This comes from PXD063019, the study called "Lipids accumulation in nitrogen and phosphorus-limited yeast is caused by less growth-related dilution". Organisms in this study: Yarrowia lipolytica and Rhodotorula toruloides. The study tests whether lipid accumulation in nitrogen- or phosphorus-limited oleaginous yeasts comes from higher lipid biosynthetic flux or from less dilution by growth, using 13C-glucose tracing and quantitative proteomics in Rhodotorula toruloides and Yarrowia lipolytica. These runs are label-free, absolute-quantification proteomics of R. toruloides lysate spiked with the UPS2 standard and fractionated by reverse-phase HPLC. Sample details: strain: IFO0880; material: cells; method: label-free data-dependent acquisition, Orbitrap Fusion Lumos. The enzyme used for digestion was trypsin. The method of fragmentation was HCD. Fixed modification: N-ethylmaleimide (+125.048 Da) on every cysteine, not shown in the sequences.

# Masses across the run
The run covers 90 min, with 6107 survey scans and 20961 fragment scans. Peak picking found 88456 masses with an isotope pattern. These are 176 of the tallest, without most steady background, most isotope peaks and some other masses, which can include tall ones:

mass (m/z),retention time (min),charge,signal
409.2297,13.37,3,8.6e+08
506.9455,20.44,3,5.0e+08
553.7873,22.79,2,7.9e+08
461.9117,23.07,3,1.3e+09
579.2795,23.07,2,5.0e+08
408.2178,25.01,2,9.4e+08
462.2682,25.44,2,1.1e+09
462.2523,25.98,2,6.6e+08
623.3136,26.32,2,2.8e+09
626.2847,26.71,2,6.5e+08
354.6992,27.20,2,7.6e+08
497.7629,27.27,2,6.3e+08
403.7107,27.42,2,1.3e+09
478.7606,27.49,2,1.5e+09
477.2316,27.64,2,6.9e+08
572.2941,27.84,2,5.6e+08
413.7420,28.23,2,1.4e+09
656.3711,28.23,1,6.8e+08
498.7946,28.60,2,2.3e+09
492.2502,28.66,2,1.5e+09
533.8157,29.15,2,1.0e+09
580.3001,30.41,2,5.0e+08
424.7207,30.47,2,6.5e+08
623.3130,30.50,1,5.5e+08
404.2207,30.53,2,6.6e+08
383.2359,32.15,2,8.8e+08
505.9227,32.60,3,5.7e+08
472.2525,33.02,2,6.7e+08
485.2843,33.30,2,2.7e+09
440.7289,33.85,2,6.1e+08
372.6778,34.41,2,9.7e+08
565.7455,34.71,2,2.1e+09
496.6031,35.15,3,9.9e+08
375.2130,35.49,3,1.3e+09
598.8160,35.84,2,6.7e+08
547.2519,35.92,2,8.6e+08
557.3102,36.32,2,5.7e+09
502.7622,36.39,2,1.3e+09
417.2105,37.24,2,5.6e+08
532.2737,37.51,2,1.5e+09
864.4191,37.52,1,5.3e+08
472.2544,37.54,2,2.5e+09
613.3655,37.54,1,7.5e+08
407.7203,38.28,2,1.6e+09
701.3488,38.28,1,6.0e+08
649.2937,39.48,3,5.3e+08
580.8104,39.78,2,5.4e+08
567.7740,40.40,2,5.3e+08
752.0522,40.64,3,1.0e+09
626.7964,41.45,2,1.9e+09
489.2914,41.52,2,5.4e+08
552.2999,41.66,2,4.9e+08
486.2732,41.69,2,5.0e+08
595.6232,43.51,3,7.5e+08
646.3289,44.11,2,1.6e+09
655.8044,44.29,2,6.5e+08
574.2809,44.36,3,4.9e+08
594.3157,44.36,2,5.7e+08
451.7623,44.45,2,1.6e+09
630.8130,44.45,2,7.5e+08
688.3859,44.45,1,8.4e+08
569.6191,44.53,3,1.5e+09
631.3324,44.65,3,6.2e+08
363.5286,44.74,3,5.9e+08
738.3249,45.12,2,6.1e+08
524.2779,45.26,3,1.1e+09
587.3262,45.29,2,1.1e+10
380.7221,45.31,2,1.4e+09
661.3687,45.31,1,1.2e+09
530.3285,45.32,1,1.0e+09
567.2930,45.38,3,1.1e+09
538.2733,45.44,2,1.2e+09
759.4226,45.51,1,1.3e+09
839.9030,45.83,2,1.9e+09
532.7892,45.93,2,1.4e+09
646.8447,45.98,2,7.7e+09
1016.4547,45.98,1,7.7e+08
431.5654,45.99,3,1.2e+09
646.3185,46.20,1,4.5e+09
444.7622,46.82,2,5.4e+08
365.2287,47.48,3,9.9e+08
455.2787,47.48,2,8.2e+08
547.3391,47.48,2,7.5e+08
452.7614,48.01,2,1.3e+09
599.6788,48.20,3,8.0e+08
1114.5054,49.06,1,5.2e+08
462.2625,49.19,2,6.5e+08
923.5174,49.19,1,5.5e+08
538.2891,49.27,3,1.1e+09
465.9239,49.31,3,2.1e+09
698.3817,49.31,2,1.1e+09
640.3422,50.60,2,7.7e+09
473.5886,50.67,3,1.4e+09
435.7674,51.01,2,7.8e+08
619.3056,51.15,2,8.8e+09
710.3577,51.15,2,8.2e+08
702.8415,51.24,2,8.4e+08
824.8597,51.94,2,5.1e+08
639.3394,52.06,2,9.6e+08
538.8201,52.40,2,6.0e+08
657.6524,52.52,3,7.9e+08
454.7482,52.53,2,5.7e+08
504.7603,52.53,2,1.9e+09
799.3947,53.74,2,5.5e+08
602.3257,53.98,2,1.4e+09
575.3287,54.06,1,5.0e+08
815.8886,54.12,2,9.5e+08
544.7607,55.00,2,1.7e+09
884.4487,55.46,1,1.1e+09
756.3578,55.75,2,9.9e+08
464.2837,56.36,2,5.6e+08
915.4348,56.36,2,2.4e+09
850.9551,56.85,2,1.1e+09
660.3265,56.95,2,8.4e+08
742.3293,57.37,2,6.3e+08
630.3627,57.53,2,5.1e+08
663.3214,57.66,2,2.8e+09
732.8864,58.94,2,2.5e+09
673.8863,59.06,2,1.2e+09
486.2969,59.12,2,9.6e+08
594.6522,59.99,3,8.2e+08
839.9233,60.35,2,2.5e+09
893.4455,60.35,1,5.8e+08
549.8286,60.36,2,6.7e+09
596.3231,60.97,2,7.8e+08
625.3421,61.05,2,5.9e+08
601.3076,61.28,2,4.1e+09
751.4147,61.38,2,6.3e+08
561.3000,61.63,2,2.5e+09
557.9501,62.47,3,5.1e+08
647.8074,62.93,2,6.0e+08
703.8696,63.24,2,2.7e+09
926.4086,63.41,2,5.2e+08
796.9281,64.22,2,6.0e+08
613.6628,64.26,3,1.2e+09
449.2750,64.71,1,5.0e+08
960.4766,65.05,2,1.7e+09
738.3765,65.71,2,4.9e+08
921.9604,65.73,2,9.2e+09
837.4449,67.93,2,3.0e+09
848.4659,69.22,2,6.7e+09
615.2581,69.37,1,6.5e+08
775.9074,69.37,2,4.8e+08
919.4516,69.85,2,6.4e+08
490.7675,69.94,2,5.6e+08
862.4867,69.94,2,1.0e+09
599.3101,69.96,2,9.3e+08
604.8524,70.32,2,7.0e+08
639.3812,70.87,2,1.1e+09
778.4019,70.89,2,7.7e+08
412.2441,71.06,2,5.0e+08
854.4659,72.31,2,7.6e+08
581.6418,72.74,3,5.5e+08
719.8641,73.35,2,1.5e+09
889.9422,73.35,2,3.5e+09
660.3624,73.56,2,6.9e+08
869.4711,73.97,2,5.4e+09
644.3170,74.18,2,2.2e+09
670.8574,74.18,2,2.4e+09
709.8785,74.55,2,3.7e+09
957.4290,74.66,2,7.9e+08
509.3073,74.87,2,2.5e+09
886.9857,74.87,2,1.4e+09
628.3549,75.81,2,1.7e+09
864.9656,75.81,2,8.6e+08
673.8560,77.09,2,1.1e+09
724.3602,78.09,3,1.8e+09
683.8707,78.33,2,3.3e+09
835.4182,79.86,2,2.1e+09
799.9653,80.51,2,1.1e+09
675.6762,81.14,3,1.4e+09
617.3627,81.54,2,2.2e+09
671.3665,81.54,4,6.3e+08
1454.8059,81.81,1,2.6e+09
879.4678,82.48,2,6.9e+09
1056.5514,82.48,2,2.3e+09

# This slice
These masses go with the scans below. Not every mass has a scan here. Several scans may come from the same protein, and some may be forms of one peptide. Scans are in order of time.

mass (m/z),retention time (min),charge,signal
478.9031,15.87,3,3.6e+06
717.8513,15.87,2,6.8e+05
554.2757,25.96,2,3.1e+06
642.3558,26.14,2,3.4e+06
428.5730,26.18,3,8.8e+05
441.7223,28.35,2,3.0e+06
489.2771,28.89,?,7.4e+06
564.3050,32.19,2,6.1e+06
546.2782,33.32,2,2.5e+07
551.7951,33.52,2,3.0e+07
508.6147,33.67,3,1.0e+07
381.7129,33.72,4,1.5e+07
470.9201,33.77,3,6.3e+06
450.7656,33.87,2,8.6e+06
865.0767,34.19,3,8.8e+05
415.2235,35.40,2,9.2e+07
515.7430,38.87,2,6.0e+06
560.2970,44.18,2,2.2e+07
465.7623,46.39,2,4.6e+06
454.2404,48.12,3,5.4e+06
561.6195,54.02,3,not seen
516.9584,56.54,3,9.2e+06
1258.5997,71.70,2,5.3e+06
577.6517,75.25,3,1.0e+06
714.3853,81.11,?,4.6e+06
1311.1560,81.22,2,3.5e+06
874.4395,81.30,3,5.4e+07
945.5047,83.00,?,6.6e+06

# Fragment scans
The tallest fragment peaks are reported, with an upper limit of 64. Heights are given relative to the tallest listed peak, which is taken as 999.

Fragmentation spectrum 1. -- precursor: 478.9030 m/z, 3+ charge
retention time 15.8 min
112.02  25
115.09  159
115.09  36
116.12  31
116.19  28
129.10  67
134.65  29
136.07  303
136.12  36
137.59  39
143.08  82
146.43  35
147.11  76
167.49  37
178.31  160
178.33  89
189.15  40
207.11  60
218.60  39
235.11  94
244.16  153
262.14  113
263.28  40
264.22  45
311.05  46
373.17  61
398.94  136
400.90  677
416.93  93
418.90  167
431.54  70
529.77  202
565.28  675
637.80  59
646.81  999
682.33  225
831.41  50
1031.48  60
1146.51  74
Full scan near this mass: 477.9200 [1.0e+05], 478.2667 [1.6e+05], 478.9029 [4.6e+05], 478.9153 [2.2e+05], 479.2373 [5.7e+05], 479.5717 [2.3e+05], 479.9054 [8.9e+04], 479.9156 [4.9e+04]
Fragment ions:
- 115.09: a2
- 129.10: y1-H2O
- 136.07: Imm-Y
- 143.08: b2
- 147.11: y1
- 207.11: internal-AY-CO
- 235.11: internal-AY
- 262.14: y2
- 373.17: y3-H2O
- 431.54: y12^3+
- 529.77: y10^2+
- 565.28: y11^2+
- 637.80: y12-H2O^2+
- 646.81: y12^2+
- 682.33: y13^2+
- 831.41: b8
Best hit: AAYANRPSAAAEDK
Chance of being right: 0.99
Other possibilities: none in contention
From: Sucrase/ferredoxin-like-domain containing protein (FGENESH: predicted gene_3.464, A0A0K3CBY9)

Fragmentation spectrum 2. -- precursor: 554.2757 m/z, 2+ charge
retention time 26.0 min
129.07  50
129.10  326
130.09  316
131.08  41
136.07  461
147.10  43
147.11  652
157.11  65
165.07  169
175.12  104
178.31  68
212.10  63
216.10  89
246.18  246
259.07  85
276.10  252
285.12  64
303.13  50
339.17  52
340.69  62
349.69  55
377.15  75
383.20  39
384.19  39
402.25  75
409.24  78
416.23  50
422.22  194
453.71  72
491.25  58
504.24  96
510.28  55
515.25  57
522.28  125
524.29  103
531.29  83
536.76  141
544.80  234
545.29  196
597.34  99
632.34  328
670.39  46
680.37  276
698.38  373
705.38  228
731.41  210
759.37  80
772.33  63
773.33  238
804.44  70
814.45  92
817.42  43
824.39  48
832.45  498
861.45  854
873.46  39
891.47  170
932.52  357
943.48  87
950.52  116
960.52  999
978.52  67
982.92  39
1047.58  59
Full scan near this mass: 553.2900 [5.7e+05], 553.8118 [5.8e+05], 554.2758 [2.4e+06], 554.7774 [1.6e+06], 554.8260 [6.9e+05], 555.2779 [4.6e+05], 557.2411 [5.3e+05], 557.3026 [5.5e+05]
Fragment ions:
- 157.11: y1-H2O
- 175.12: y1
- 212.10: b2-CH4SO
- 259.07: b2-NH3
- 276.10: b2
- 377.15: b3
- 402.25: y3
- 522.28: precursor-CH4SO^2+
- 531.29: y4
- 632.34: y5
- 731.41: y6
- 814.45: y7-H2O
- 832.45: y7
- 943.48: y8-NH3
- 960.52: y8
Best hit: M[Oxidation]QTVTELNR
Chance of being right: 0.99
Other possibilities: none in contention
From: BY PROTMAP: gi|472587304|gb|EMS24803.1| G-patch and DUF1604 domain containing protein [Rhodosporidium toruloides NP11] gi|647401231|emb|CDR47326.1| RHTO0S14e02190g1_1 [Rhodosporidium toruloides] (FGENESH: predicted gene_2.591, A0A0K3CED7)
Likely co-fragmented peptide: RPETITYVK (2+, m/z 553.81): y1 147.11, y2 246.18, b3 383.20, y3 409.24, b5 597.34, b6 698.38, b7 861.45, y8 950.52

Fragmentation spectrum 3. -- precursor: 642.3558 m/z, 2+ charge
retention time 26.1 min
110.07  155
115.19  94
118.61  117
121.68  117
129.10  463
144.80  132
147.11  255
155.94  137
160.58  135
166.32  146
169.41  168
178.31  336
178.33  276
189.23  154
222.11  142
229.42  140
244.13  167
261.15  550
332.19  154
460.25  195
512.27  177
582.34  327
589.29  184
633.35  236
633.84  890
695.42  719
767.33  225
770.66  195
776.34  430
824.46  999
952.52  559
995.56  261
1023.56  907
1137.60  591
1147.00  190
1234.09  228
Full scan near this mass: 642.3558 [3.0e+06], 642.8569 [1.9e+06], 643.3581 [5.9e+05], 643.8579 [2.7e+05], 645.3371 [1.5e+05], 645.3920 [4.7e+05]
Fragment ions:
- 129.10: y1-H2O
- 147.11: y1
- 244.13: y2-NH3
- 261.15: y2
- 332.19: y3
- 460.25: y4
- 512.27: b10^2+
- 582.34: b6
- 589.29: y5
- 633.35: precursor-H2O^2+
- 633.84: precursor-NH3^2+
- 695.42: b7
- 824.46: b8
- 952.52: b9
- 995.56: a10
- 1023.56: b10
- 1137.60: b11
Best hit: RLSGPALEQANK
Chance of being right: 0.99
Other possibilities: none in contention
From: Sister chromatid cohesion protein (FGENESH: predicted gene_14.261, A0A0K3CQW4)

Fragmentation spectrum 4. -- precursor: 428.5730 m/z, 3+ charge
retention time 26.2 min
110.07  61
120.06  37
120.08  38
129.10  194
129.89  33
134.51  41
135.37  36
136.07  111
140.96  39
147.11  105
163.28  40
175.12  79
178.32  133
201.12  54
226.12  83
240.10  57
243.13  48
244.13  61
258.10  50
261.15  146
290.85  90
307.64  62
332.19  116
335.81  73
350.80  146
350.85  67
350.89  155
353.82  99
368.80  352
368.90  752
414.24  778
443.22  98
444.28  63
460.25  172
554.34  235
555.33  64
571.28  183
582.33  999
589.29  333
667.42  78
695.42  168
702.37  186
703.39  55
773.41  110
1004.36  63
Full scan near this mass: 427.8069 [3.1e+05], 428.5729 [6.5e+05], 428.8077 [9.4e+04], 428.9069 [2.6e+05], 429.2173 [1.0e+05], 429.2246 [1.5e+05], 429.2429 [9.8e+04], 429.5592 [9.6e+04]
The same neutral mass as scan 3, at another charge and at about the same time. Recurring here: that scan's b6, b7, y1, y2, y3, y4 and y5.
Fragment ions:
- 129.10: y1-H2O
- 147.11: y1
- 201.12: internal-LS
- 226.12: internal-GPA
- 243.13: internal-LE
- 244.13: y2-NH3
- 261.15: y2
- 332.19: y3
- 414.24: b4
- 443.22: y4-NH3
- 460.25: y4
- 554.34: a6
- 571.28: y5-H2O
- 582.33: b6
- 589.29: y5
- 667.42: a7
- 695.42: b7
- 702.37: y6
- 773.41: y7
Best hit: RLSGPALEQANK
Chance of being right: 0.99
Other possibilities: none in contention
From: Sister chromatid cohesion protein (FGENESH: predicted gene_14.261, A0A0K3CQW4)

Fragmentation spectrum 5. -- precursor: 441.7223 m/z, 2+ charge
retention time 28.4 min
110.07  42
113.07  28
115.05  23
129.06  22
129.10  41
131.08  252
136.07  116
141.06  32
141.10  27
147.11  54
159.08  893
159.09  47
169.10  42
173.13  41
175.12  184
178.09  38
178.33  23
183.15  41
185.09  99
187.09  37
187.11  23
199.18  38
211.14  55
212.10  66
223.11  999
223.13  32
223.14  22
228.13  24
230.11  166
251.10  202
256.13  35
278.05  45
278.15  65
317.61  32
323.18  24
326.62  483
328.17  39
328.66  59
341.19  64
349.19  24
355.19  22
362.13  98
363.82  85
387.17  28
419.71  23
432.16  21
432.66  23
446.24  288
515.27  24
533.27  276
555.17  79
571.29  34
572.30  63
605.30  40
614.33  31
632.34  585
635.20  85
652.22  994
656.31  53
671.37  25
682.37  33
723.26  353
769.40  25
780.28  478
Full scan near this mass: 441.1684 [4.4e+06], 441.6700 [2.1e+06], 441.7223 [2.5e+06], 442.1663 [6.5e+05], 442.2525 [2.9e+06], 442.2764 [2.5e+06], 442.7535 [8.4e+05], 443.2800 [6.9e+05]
Fragment ions:
- 129.10: y1-H2O
- 136.07: Imm-Y
- 147.11: y1
- 223.11: a2
- 251.10: b2
- 256.13: internal-SPA
- 278.15: y2
- 349.19: y3
- 355.19: internal-VSPA
- 387.17: internal-SPAM
- 446.24: y4
- 533.27: y5
- 614.33: y6-H2O
- 632.34: y6
Best hit: SYVSPAMK
Chance of being right: 0.99
Other possibilities: none in contention
From: Saccharopine dehydrogenase [NADP(+), L-glutamate-forming] (FGENESH: predicted gene_9.489, A0A0K3CKT5)

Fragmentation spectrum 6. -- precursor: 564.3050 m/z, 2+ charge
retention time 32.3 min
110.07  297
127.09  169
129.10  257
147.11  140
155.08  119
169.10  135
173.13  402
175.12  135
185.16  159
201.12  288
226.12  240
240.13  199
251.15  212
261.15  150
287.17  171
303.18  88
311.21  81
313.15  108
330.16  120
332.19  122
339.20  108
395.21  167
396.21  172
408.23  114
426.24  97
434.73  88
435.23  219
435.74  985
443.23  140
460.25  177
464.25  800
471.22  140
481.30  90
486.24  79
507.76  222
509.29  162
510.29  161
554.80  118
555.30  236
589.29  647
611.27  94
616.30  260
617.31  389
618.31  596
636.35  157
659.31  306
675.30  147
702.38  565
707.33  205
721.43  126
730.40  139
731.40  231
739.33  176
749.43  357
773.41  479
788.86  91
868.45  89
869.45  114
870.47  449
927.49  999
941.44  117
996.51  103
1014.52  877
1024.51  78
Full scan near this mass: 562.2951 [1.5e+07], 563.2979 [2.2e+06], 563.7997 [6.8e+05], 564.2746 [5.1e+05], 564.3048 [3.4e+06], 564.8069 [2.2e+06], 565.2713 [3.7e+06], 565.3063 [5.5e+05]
Compared with scan 3, this peptide measures about 156.10 Da lighter. The peaks in common include that scan's y1, y2, y3, y4 and y5. Shifted by that mass: scan 3's b6 to 426.24 (b5 here).
Fragment ions:
- 127.09: internal-GP-CO
- 129.10: y1-H2O
- 147.11: y1
- 155.08: internal-GP
- 169.10: internal-PA
- 173.13: a2
- 201.12: b2
- 226.12: internal-GPA
- 240.13: b3-H2O
- 261.15: y2
- 313.15: internal-SGPA
- 332.19: y3
- 339.20: internal-GPAL
- 408.23: b5-H2O
- 426.24: b5
- 435.74: y8^2+
- 443.23: y4-NH3
- 460.25: y4
- 464.25: y9^2+
- 507.76: y10^2+
- 555.30: precursor-H2O^2+
- 589.29: y5
- 702.38: y6
- 773.41: y7
- 870.47: y8
- 927.49: y9
- 996.51: y10-H2O
- 1014.52: y10
Best hit: LSGPALEQANK
Chance of being right: 0.99
Other possibilities: none in contention
From: Sister chromatid cohesion protein (FGENESH: predicted gene_14.261, A0A0K3CQW4)

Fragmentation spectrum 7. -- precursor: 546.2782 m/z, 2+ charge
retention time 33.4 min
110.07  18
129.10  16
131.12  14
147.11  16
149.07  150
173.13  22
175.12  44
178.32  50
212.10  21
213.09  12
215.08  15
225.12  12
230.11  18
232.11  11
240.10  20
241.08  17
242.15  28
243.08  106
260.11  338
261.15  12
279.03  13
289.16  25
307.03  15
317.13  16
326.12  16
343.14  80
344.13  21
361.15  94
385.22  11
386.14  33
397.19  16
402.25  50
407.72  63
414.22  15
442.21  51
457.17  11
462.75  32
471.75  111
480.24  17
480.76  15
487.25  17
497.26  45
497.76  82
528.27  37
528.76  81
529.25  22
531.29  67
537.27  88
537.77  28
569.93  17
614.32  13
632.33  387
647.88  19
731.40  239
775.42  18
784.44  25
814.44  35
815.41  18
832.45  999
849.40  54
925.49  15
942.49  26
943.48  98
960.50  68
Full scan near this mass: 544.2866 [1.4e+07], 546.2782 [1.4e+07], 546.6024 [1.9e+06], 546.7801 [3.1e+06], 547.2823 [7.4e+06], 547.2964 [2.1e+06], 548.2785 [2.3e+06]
Against scan 2, this peptide measures about 16.00 Da lighter. Recurring here: scan 2's y1, y3, y4, y5, y6, y7 and y8. Moved by the same mass: that scan's b2 to 260.11, b3 to 361.15.
Fragment ions:
- 175.12: y1
- 212.10: internal-QT-H2O
- 230.11: internal-QT
- 232.11: a2
- 243.08: b2-NH3
- 260.11: b2
- 289.16: y2
- 343.14: b3-H2O
- 344.13: b3-NH3
- 361.15: b3
- 385.22: y3-NH3
- 402.25: y3
- 407.72: y7-H2O^2+
- 442.21: b4-H2O
- 471.75: y8-H2O^2+
- 480.76: y8^2+
- 531.29: y4
- 537.27: precursor-H2O^2+
- 537.77: precursor-NH3^2+
- 632.33: y5
- 731.40: y6
- 814.44: y7-H2O
- 832.45: y7
- 942.49: y8-H2O
- 943.48: y8-NH3
- 960.50: y8
Best hit: MQTVTELNR
Chance of being right: 0.99
Other possibilities: none in contention
From: BY PROTMAP: gi|472587304|gb|EMS24803.1| G-patch and DUF1604 domain containing protein [Rhodosporidium toruloides NP11] gi|647401231|emb|CDR47326.1| RHTO0S14e02190g1_1 [Rhodosporidium toruloides] (FGENESH: predicted gene_2.591, A0A0K3CED7)

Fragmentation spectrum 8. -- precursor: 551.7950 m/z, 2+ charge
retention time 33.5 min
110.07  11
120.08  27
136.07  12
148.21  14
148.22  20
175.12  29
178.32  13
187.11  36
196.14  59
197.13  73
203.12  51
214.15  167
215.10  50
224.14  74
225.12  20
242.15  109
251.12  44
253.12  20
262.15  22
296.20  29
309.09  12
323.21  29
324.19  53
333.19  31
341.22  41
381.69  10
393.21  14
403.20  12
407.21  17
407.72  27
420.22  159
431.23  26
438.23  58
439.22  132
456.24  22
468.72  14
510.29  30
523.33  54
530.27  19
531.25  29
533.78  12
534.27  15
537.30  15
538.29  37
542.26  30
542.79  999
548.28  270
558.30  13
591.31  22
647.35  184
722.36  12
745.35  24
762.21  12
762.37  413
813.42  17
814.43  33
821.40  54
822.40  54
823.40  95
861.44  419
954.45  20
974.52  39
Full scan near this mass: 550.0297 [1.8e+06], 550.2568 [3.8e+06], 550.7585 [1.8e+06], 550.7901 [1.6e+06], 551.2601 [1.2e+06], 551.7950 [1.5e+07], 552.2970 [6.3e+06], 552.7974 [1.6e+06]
Fragment ions:
- 175.12: y1
- 187.11: internal-VD-CO
- 214.15: a2
- 215.10: internal-VD
- 224.14: b2-H2O
- 225.12: b2-NH3
- 242.15: b2
- 262.15: y2
- 323.21: b3-H2O
- 324.19: b3-NH3
- 333.19: y3
- 341.22: b3
- 381.69: y7^2+
- 420.22: y4
- 431.23: y8^2+
- 438.23: b4-H2O
- 439.22: b4-NH3
- 456.24: b4
- 530.27: y5-H2O
- 531.25: y5-NH3
- 537.30: b5-H2O
- 538.29: b5-NH3
- 542.79: precursor-H2O^2+
- 548.28: y5
- 647.35: y6
- 745.35: y7-NH3
- 762.37: y7
- 861.44: y8
- 974.52: y9
Best hit: QLVDVQSASR
Chance of being right: 0.99
Other possibilities: none in contention
From: DDH domain-containing protein (AAT19DRAFT_9935, A0A2T0A1E4)

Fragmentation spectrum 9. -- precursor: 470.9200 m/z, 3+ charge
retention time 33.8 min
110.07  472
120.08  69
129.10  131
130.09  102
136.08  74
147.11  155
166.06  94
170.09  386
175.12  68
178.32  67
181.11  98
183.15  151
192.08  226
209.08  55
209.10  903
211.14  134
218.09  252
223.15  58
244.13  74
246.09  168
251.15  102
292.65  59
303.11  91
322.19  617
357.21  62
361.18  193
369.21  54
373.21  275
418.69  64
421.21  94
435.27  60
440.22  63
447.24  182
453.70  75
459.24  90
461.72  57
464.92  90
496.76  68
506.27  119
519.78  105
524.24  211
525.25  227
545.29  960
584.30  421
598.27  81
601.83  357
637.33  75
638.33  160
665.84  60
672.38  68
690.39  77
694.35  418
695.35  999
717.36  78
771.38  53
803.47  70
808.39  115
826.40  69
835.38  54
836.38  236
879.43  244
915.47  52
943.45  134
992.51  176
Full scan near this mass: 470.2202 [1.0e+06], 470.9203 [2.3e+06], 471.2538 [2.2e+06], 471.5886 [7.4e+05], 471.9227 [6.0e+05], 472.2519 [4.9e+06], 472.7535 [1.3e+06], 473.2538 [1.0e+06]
Fragment ions:
- 110.07: Imm-H
- 129.10: y1-H2O
- 130.09: y1-NH3
- 147.11: y1
- 181.11: a2
- 183.15: internal-LP-CO
- 209.10: b2
- 211.14: internal-LP
- 223.15: internal-HL-CO
- 244.13: y4^2+
- 251.15: internal-HL
- 292.65: y5^2+
- 322.19: b3
- 361.18: y6^2+
- 369.21: internal-PLAS
- 373.21: y3
- 440.22: y8^2+
- 447.24: y12^3+
- 464.92: precursor-H2O^3+
- 496.76: y9^2+
- 506.27: internal-PLASH
- 519.78: b10^2+
- 545.29: y10^2+
- 584.30: y5
- 601.83: y11^2+
- 672.38: b7-H2O
- 690.39: b7
- 808.39: y7
- 879.43: y8
- 992.51: y9
Best hit: AHLPLASHPNPEK
Chance of being right: 0.99
Other possibilities: none in contention
From: Saccharopine dehydrogenase [NADP(+), L-glutamate-forming] (FGENESH: predicted gene_9.489, A0A0K3CKT5)

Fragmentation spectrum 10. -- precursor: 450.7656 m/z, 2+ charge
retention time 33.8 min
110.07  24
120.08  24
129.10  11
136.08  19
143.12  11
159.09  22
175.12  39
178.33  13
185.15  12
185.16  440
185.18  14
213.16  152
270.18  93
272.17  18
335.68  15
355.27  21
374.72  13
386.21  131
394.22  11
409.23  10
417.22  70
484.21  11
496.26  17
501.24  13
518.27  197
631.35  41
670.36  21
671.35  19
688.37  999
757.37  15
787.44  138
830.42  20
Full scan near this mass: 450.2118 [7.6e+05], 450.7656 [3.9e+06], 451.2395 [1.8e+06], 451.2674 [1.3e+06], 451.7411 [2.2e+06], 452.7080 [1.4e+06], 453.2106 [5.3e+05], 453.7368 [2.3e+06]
Fragment ions:
- 175.12: y1
- 185.16: a2
- 213.16: b2
- 270.18: b3
- 335.68: y7-H2O^2+
- 394.22: y8^2+
- 417.22: y4
- 501.24: y5-NH3
- 518.27: y5
- 631.35: y6
- 670.36: y7-H2O
- 671.35: y7-NH3
- 688.37: y7
- 787.44: y8
Best hit: IVGLTGNAR
Chance of being right: 0.99
Other possibilities: none in contention
From: histidine kinase (FGENESH: predicted gene_1.16, A0A0K3C6R1)

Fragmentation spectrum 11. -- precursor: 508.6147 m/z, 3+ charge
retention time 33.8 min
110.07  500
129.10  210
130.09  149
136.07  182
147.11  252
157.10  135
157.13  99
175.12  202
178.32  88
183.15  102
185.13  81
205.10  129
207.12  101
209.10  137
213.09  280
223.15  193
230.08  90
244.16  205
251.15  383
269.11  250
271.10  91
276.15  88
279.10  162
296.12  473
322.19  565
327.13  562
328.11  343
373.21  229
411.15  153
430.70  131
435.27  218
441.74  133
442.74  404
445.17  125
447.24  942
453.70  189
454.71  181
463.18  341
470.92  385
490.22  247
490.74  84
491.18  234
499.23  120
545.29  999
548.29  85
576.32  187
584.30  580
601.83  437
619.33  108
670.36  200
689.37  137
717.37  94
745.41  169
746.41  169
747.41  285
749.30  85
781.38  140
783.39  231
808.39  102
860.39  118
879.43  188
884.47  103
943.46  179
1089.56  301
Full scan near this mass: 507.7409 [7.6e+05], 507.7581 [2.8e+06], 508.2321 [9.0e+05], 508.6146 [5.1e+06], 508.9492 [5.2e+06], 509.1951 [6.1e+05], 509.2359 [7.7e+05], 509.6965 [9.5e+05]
Compared with scan 9, this peptide measures about 113.08 Da heavier. Recurring here: that scan's y1, y3, y5, y7, y8, y10^2+, y11^2+ and y12^3+. Moved by the same mass, divided by the ion's charge: scan 9's b2 to 322.19 (b3 here), b3 to 435.27 (b4 here), b10^2+ to 576.32 (b11^2+ here).
Fragment ions:
- 110.07: Imm-H
- 129.10: y1-H2O
- 130.09: y1-NH3
- 147.11: y1
- 157.13: a2
- 185.13: b2
- 276.15: y2
- 322.19: b3
- 373.21: y3
- 435.27: b4
- 447.24: y12^3+
- 470.92: y13^3+
- 545.29: y10^2+
- 576.32: b11^2+
- 584.30: y5
- 601.83: y11^2+
- 670.36: y12^2+
- 689.37: b13^2+
- 808.39: y7
- 879.43: y8
- 1089.56: y10
Best hit: IAHLPLASHPNPEK
Chance of being right: 0.99
Other possibilities: none in contention
From: Saccharopine dehydrogenase [NADP(+), L-glutamate-forming] (FGENESH: predicted gene_9.489, A0A0K3CKT5)

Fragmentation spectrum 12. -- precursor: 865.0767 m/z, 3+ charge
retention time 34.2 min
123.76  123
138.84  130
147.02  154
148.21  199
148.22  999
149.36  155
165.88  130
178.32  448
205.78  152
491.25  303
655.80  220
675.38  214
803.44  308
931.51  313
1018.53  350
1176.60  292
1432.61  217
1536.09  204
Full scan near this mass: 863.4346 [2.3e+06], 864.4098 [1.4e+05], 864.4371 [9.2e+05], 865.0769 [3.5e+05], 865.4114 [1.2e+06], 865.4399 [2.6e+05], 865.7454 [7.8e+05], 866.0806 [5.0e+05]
Fragment ions:
- 491.25: y5
- 675.38: y7
- 803.44: y8
- 931.51: y9
- 1018.53: y10
- 1176.60: y12
Best hit: DPPQAHSPSPSASSASASQQAIASSAR
Chance of being right: 0.60
Other possibilities: none in contention
From: Sister chromatid cohesion protein (FGENESH: predicted gene_14.261, A0A0K3CQW4), if the peptide is right

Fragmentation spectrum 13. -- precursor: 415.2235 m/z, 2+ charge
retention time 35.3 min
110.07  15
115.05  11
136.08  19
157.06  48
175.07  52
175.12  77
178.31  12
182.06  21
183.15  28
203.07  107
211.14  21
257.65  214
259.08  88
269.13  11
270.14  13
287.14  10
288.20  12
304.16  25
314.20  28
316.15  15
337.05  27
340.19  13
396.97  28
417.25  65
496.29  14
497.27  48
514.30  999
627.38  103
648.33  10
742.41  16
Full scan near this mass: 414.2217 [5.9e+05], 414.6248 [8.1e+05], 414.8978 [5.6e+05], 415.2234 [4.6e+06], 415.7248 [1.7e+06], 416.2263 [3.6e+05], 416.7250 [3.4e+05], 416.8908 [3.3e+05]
Fragment ions:
- 175.07: a2
- 175.12: y1
- 183.15: internal-LP-CO
- 203.07: b2
- 211.14: internal-LP
- 257.65: y4^2+
- 287.14: y2-NH3
- 304.16: y2
- 314.20: y5^2+
- 316.15: b3
- 340.19: internal-PLE
- 417.25: y3
- 496.29: y4-H2O
- 497.27: y4-NH3
- 514.30: y4
- 627.38: y5
- 742.41: y6
Best hit: SDLPLER
Chance of being right: 0.60
Other possibilities: SDIPLER (confidence 0.35)
The sequence fits with Ile and with Leu.
From: a variant or close relative of histidine kinase (FGENESH: predicted gene_1.16, A0A0K3C6R1)

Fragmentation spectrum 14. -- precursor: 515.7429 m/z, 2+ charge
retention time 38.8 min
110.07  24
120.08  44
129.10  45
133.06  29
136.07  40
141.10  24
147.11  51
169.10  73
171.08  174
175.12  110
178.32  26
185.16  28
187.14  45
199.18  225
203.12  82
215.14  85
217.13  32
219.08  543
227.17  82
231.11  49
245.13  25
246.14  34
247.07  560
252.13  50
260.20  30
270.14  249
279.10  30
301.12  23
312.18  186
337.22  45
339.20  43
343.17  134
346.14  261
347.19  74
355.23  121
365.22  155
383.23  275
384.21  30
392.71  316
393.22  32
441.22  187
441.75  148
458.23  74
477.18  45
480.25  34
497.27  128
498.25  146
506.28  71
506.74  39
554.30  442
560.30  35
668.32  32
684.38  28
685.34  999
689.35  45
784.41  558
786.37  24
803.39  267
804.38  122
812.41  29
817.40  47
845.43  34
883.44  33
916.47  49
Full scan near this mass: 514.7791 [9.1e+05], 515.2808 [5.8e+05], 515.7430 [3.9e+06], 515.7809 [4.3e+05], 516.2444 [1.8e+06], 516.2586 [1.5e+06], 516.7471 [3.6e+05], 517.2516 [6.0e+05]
Fragment ions:
- 110.07: Imm-H
- 175.12: y1
- 203.12: internal-MV-CO
- 219.08: a2
- 231.11: internal-MV
- 245.13: internal-ML
- 247.07: b2
- 312.18: y2
- 343.17: y5^2+
- 346.14: b3
- 392.71: y6^2+
- 441.22: y3
- 458.23: y7^2+
- 477.18: b4
- 554.30: y4
- 668.32: y5-NH3
- 685.34: y5
- 784.41: y6
Best hit: DMVMLQ[Deamidated]HR
Chance of being right: 0.99
Other possibilities: none in contention
From: Saccharopine dehydrogenase [NADP(+), L-glutamate-forming] (FGENESH: predicted gene_9.489, A0A0K3CKT5)

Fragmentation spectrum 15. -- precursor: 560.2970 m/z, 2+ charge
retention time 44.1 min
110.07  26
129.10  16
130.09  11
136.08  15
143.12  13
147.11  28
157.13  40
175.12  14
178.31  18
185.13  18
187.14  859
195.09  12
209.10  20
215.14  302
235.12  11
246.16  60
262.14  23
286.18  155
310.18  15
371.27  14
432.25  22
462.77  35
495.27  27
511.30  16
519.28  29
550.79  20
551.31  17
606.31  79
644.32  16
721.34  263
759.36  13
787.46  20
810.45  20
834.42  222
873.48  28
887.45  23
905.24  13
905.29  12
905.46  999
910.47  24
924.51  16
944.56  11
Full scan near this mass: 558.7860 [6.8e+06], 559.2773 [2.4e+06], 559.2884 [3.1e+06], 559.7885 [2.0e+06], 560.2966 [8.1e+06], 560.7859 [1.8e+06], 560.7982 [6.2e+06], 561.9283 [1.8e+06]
Fragment ions:
- 129.10: y1-H2O
- 130.09: y1-NH3
- 147.11: y1
- 157.13: internal-IA-CO
- 185.13: internal-IA
- 187.14: a2
- 215.14: b2
- 262.14: y2
- 286.18: b3
- 432.25: y4
- 519.28: y5
- 606.31: y6
- 721.34: y7
- 834.42: y8
- 887.45: y9-H2O
- 905.46: y9
Best hit: TIAIDSSGLDK
Chance of being right: 0.99
Other possibilities: none in contention
From: DDH domain-containing protein (AAT19DRAFT_9935, A0A2T0A1E4)

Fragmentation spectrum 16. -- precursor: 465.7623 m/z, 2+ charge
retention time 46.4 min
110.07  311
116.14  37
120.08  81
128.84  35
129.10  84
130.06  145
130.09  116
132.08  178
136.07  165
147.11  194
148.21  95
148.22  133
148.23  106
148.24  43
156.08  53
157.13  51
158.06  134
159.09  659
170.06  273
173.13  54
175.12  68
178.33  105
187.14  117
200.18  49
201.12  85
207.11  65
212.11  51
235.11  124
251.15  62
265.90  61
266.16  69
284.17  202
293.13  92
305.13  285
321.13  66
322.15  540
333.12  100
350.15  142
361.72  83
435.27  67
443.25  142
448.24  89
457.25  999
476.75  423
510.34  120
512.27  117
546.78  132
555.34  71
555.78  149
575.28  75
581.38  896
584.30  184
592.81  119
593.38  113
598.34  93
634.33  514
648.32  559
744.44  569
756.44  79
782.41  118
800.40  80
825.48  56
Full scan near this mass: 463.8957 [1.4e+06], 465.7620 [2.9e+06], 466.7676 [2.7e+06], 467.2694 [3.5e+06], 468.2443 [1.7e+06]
Fragment ions:
- 110.07: Imm-H
- 129.10: y1-H2O
- 130.09: y1-NH3
- 136.07: Imm-Y
- 147.11: y1
- 159.09: Imm-W
- 207.11: internal-YA-CO
- 235.11: internal-YA
- 251.15: internal-LH
- 266.16: y2-H2O
- 284.17: y2
- 322.15: a2
- 350.15: b2
- 435.27: internal-ALLH
- 457.25: precursor-NH3^2+
- 510.34: y4
- 581.38: y5
- 744.44: y6
Best hit: WYALLHK
Chance of being right: 0.85
Other possibilities: none in contention
From: Sister chromatid cohesion protein (FGENESH: predicted gene_14.261, A0A0K3CQW4)

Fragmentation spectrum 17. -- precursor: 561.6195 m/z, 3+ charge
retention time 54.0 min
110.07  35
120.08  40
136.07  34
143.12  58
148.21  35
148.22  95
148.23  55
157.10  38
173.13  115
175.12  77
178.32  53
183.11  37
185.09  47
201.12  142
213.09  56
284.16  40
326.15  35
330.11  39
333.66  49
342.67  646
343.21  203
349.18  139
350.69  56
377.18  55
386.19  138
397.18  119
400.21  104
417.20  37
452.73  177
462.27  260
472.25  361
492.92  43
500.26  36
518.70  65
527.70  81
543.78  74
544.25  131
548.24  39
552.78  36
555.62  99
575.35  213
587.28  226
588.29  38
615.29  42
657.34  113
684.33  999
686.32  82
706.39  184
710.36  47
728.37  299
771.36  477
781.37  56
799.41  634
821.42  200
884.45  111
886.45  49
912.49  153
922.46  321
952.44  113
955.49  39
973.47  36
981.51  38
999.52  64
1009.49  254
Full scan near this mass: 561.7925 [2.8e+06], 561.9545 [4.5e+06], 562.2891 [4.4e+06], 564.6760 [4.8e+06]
Fragment ions:
- 110.07: Imm-H
- 120.08: Imm-F
- 157.10: internal-SP-CO
- 173.13: internal-LS-CO
- 175.12: y1
- 183.11: internal-LS-H2O
- 185.09: internal-SP
- 201.12: internal-LS
- 213.09: internal-PD
- 326.15: b3
- 333.66: y6-H2O^2+
- 342.67: y6^2+
- 343.21: y3
- 377.18: y7-H2O^2+
- 386.19: y7^2+
- 397.18: b4
- 400.21: b8^2+
- 472.25: y4
- 500.26: b10^2+
- 544.25: b5
- 555.62: precursor-H2O^3+
- 587.28: y5
- 657.34: b6
- 684.33: y6
- 710.36: b7-H2O
- 728.37: b7
- 771.36: y7
- 799.41: b8
- 884.45: y8
- 912.49: b9
- 955.49: y9
- 981.51: b10-H2O
- 999.52: b10
- 1009.49: y10-NH3
Best hit: STHAFIAALSPDEPAR
Chance of being right: 0.99
Other possibilities: none in contention
From: Sister chromatid cohesion protein (FGENESH: predicted gene_14.261, A0A0K3CQW4)

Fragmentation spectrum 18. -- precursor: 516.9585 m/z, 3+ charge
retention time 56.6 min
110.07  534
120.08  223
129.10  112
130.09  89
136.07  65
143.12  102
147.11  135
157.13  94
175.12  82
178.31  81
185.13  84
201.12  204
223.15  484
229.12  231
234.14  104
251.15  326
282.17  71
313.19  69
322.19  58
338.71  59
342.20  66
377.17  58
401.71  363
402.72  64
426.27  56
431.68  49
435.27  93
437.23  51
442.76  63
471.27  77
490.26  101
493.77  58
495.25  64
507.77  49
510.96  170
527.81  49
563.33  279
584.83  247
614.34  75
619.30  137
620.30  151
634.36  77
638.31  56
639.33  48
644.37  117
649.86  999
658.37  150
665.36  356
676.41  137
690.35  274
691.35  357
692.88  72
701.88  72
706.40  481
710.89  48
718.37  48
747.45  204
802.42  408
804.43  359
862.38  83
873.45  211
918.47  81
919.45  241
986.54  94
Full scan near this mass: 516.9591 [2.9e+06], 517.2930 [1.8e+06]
Fragment ions:
- 110.07: Imm-H
- 120.08: Imm-F
- 129.10: y1-H2O
- 130.09: y1-NH3
- 147.11: y1
- 157.13: internal-IA-CO
- 185.13: internal-IA
- 223.15: a2
- 234.14: y2
- 251.15: b2
- 282.17: b5^2+
- 313.19: internal-ALQ
- 322.19: b3
- 338.71: b6^2+
- 401.71: y7^2+
- 426.27: internal-IALQ
- 435.27: b4
- 437.23: y8^2+
- 442.76: b8^2+
- 471.27: b9^2+
- 493.77: y9^2+
- 495.25: y4
- 510.96: precursor-H2O^3+
- 527.81: b10^2+
- 563.33: b5
- 584.83: b11^2+
- 614.34: y11^2+
- 649.86: y12^2+
- 658.37: b12^2+
- 665.36: y6
- 676.41: b6
- 692.88: b13-H2O^2+
- 701.88: b13^2+
- 706.40: y13^2+
- 747.45: b7
- 802.42: y7
- 873.45: y8
- 986.54: y9
Best hit: HIALQLAHGINFSK
Chance of being right: 0.99
Other possibilities: none in contention
From: histidine kinase (FGENESH: predicted gene_1.16, A0A0K3C6R1)

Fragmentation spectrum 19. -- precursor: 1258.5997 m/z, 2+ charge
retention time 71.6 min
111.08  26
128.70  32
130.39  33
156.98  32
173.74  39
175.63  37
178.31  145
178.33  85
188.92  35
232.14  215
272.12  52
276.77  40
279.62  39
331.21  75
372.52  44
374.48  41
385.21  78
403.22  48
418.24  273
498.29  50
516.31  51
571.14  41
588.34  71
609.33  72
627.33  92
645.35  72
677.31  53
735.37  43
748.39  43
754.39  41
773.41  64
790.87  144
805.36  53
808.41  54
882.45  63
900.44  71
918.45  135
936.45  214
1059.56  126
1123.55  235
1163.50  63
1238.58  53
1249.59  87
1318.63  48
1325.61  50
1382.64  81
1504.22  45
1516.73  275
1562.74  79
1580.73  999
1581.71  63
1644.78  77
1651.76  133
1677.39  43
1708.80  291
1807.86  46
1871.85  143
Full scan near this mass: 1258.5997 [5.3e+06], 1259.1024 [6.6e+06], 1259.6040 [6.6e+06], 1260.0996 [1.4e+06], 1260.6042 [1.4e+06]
Fragment ions:
- 232.14: y2
- 272.12: b3-H2O
- 331.21: y3
- 385.21: b4-H2O
- 403.22: b4
- 418.24: y4
- 498.29: b5-H2O
- 516.31: b5
- 588.34: y6
- 627.33: b6-H2O
- 645.35: b6
- 735.37: y7
- 790.87: y16^2+
- 808.41: b7
- 882.45: y8
- 918.45: b9-H2O
- 936.45: b9
- 1059.56: y11-CH4SO
- 1123.55: y11
- 1238.58: y12
- 1249.59: precursor-H2O^2+
- 1318.63: y14-CH4SO
- 1325.61: y13
- 1382.64: y14
- 1516.73: y16-CH4SO
- 1562.74: y16-H2O
- 1580.73: y16
- 1644.78: y18-CH4SO
- 1651.76: y17
- 1708.80: y18
- 1807.86: y19-CH4SO
- 1871.85: y19
Best hit: TSTLLEYGAPTGSDGPSFM[Oxidation]AVSVGR
Chance of being right: 0.99
Other possibilities: none in contention
From: Saccharopine dehydrogenase [NADP(+), L-glutamate-forming] (FGENESH: predicted gene_9.489, A0A0K3CKT5)

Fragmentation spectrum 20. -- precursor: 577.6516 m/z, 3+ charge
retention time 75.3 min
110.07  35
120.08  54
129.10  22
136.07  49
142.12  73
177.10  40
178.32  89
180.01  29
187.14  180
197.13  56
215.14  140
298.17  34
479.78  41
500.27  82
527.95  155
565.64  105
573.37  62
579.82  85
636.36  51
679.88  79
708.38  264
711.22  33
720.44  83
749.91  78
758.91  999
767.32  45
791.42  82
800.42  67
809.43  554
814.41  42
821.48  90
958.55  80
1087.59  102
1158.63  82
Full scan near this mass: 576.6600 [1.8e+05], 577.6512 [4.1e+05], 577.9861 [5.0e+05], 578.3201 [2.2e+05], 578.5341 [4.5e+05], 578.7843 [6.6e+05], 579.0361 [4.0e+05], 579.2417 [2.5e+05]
Fragment ions:
- 110.07: Imm-H
- 120.08: Imm-F
- 187.14: a2
- 197.13: b2-H2O
- 215.14: b2
- 298.17: b3-H2O
- 479.78: y8^2+
- 573.37: y5
- 579.82: y10^2+
- 636.36: y11^2+
- 679.88: y12^2+
- 708.38: y13^2+
- 720.44: y6
- 749.91: y14-H2O^2+
- 758.91: y14^2+
- 800.42: y15-H2O^2+
- 809.43: y15^2+
- 821.48: y7
- 958.55: y8
- 1087.59: y9
- 1158.63: y10
Best hit: ITTGSIAEHTFATLLR
Chance of being right: 0.99
Other possibilities: none in contention
From: Sister chromatid cohesion protein (FGENESH: predicted gene_14.261, A0A0K3CQW4)

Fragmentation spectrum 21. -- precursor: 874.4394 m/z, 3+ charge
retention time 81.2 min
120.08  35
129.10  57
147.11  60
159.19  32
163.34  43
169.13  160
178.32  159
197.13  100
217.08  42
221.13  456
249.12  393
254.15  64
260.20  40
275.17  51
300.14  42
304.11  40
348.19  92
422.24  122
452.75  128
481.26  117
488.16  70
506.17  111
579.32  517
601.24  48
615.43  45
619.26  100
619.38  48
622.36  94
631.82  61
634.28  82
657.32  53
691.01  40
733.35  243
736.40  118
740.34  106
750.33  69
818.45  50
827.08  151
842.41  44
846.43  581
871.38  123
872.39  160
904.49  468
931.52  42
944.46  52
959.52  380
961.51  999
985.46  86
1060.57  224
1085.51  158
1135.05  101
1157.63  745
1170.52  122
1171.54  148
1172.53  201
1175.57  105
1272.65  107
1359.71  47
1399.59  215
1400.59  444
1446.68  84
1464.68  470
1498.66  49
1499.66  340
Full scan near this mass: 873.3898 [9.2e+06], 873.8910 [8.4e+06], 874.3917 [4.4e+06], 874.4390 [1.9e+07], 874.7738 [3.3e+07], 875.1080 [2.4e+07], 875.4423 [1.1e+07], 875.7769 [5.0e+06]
Fragment ions:
- 120.08: Imm-F
- 129.10: y1-H2O
- 147.11: y1
- 169.13: internal-PV-CO
- 197.13: internal-PV
- 217.08: internal-TD
- 254.15: internal-PVG
- 275.17: y2
- 304.11: internal-TDS
- 348.19: internal-SLF
- 422.24: y3
- 452.75: y8^2+
- 481.26: y9^2+
- 579.32: y11^2+
- 622.36: y5
- 631.82: b11^2+
- 634.28: b5
- 733.35: b6
- 736.40: y6
- 846.43: b7
- 904.49: y8
- 931.52: a8
- 959.52: b8
- 961.51: y9
- 1060.57: b9
- 1157.63: y11
- 1272.65: y12
- 1446.68: b13-H2O
- 1464.68: b13
Best hit: KNEFDVIITDSSDPVGPANSLFQK
Chance of being right: 0.99
Other possibilities: none in contention
From: Saccharopine dehydrogenase [NADP(+), L-glutamate-forming] (FGENESH: predicted gene_9.489, A0A0K3CKT5)

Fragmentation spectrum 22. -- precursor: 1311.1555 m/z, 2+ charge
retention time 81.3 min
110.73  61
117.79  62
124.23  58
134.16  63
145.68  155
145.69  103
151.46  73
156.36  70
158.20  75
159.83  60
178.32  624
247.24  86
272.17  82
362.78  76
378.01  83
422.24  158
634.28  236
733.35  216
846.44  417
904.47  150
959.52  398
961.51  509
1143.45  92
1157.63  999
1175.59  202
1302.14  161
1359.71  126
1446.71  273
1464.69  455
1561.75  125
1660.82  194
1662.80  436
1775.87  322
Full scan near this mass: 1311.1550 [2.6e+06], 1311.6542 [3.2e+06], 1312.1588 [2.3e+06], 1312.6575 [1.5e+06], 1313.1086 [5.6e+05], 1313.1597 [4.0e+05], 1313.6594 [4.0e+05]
The same neutral mass as scan 21, in a different charge state and at about the same time. Recurring here: that scan's b5, b6, b7, b8, b13, y3, y9 and y11.
Fragment ions:
- 422.24: y3
- 634.28: b5
- 733.35: b6
- 846.44: b7
- 959.52: b8
- 961.51: y9
- 1157.63: y11
- 1175.59: b10
- 1302.14: precursor-H2O^2+
- 1359.71: y13
- 1446.71: y14
- 1464.69: b13
- 1561.75: b14
- 1660.82: b15
- 1662.80: y16
- 1775.87: y17
Best hit: KNEFDVIITDSSDPVGPANSLFQK
Chance of being right: 0.90
Other possibilities: none in contention
From: Saccharopine dehydrogenase [NADP(+), L-glutamate-forming] (FGENESH: predicted gene_9.489, A0A0K3CKT5)

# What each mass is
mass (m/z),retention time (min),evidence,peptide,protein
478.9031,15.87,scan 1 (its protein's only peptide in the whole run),AAYANRPSAAAEDK,Sucrase/ferredoxin-like-domain containing protein (A0A0K3CBY9) (rests on one peptide)
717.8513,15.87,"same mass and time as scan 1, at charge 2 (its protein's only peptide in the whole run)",AAYANRPSAAAEDK,Sucrase/ferredoxin-like-domain containing protein (A0A0K3CBY9) (rests on one peptide)
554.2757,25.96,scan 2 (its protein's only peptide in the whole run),M[Oxidation]QTVTELNR,BY PROTMAP: gi|472587304|gb|EMS24803.1| G-patch and DUF1604 domain containing protein [Rhodosporidium toruloides NP11] gi|647401231|emb|CDR47326.1| RHTO0S14e02190g1_1 [Rhodosporidium toruloides] (A0A0K3CED7) (rests on one peptide)
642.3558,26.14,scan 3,RLSGPALEQANK,Sister chromatid cohesion protein (A0A0K3CQW4)
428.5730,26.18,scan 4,RLSGPALEQANK,Sister chromatid cohesion protein (A0A0K3CQW4)
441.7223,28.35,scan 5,SYVSPAMK,"Saccharopine dehydrogenase [NADP(+), L-glutamate-forming] (A0A0K3CKT5)"
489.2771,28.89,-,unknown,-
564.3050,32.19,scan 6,LSGPALEQANK,Sister chromatid cohesion protein (A0A0K3CQW4)
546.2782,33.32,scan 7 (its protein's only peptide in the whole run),MQTVTELNR,BY PROTMAP: gi|472587304|gb|EMS24803.1| G-patch and DUF1604 domain containing protein [Rhodosporidium toruloides NP11] gi|647401231|emb|CDR47326.1| RHTO0S14e02190g1_1 [Rhodosporidium toruloides] (A0A0K3CED7) (rests on one peptide)
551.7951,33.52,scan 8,QLVDVQSASR,DDH domain-containing protein (A0A2T0A1E4)
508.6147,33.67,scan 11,IAHLPLASHPNPEK,"Saccharopine dehydrogenase [NADP(+), L-glutamate-forming] (A0A0K3CKT5)"
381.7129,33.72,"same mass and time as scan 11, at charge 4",IAHLPLASHPNPEK,"Saccharopine dehydrogenase [NADP(+), L-glutamate-forming] (A0A0K3CKT5)"
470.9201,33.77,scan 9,AHLPLASHPNPEK,"Saccharopine dehydrogenase [NADP(+), L-glutamate-forming] (A0A0K3CKT5)"
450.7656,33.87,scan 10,IVGLTGNAR,histidine kinase (A0A0K3C6R1)
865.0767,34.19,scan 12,DPPQAHSPSPSASSASASQQAIASSAR (uncertain),"Sister chromatid cohesion protein (A0A0K3CQW4), if the peptide is right"
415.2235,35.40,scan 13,SDLPLER (I or L uncertain),a variant or close relative of histidine kinase (A0A0K3C6R1)
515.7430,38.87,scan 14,DMVMLQ[Deamidated]HR,"Saccharopine dehydrogenase [NADP(+), L-glutamate-forming] (A0A0K3CKT5)"
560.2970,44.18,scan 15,TIAIDSSGLDK,DDH domain-containing protein (A0A2T0A1E4)
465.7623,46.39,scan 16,WYALLHK,Sister chromatid cohesion protein (A0A0K3CQW4)
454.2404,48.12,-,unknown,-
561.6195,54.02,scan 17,STHAFIAALSPDEPAR,Sister chromatid cohesion protein (A0A0K3CQW4)
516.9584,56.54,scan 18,HIALQLAHGINFSK,histidine kinase (A0A0K3C6R1)
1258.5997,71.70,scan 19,TSTLLEYGAPTGSDGPSFM[Oxidation]AVSVGR,"Saccharopine dehydrogenase [NADP(+), L-glutamate-forming] (A0A0K3CKT5)"
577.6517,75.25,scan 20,ITTGSIAEHTFATLLR,Sister chromatid cohesion protein (A0A0K3CQW4)
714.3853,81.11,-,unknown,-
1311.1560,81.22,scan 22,KNEFDVIITDSSDPVGPANSLFQK,"Saccharopine dehydrogenase [NADP(+), L-glutamate-forming] (A0A0K3CKT5)"
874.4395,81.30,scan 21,KNEFDVIITDSSDPVGPANSLFQK,"Saccharopine dehydrogenase [NADP(+), L-glutamate-forming] (A0A0K3CKT5)"
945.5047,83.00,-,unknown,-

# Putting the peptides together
- Scans 3, 4, 6, 16, 17 and 20: 5 peptides of Sister chromatid cohesion protein (FGENESH: predicted gene_14.261, A0A0K3CQW4). These scans cover residues 946-957, 1579-1594, 1788-1803 and 1817-1823 of its 2042 residues. Scan 12 may belong here too.
- Scans 5, 9, 11, 14, 19, 21 and 22: 6 peptides of Saccharopine dehydrogenase [NADP(+), L-glutamate-forming] (FGENESH: predicted gene_9.489, A0A0K3CKT5). These scans cover residues 115-128, 196-219, 435-442, 695-702 and 716-740 of its 788 residues.
- Scans 8 and 15: 2 peptides of DDH domain-containing protein (AAT19DRAFT_9935, A0A2T0A1E4). These scans cover residues 276-286 and 290-299 of its 495 residues.
- Scans 10, 13 and 18: 3 peptides of histidine kinase (FGENESH: predicted gene_1.16, A0A0K3C6R1) or of its close relatives.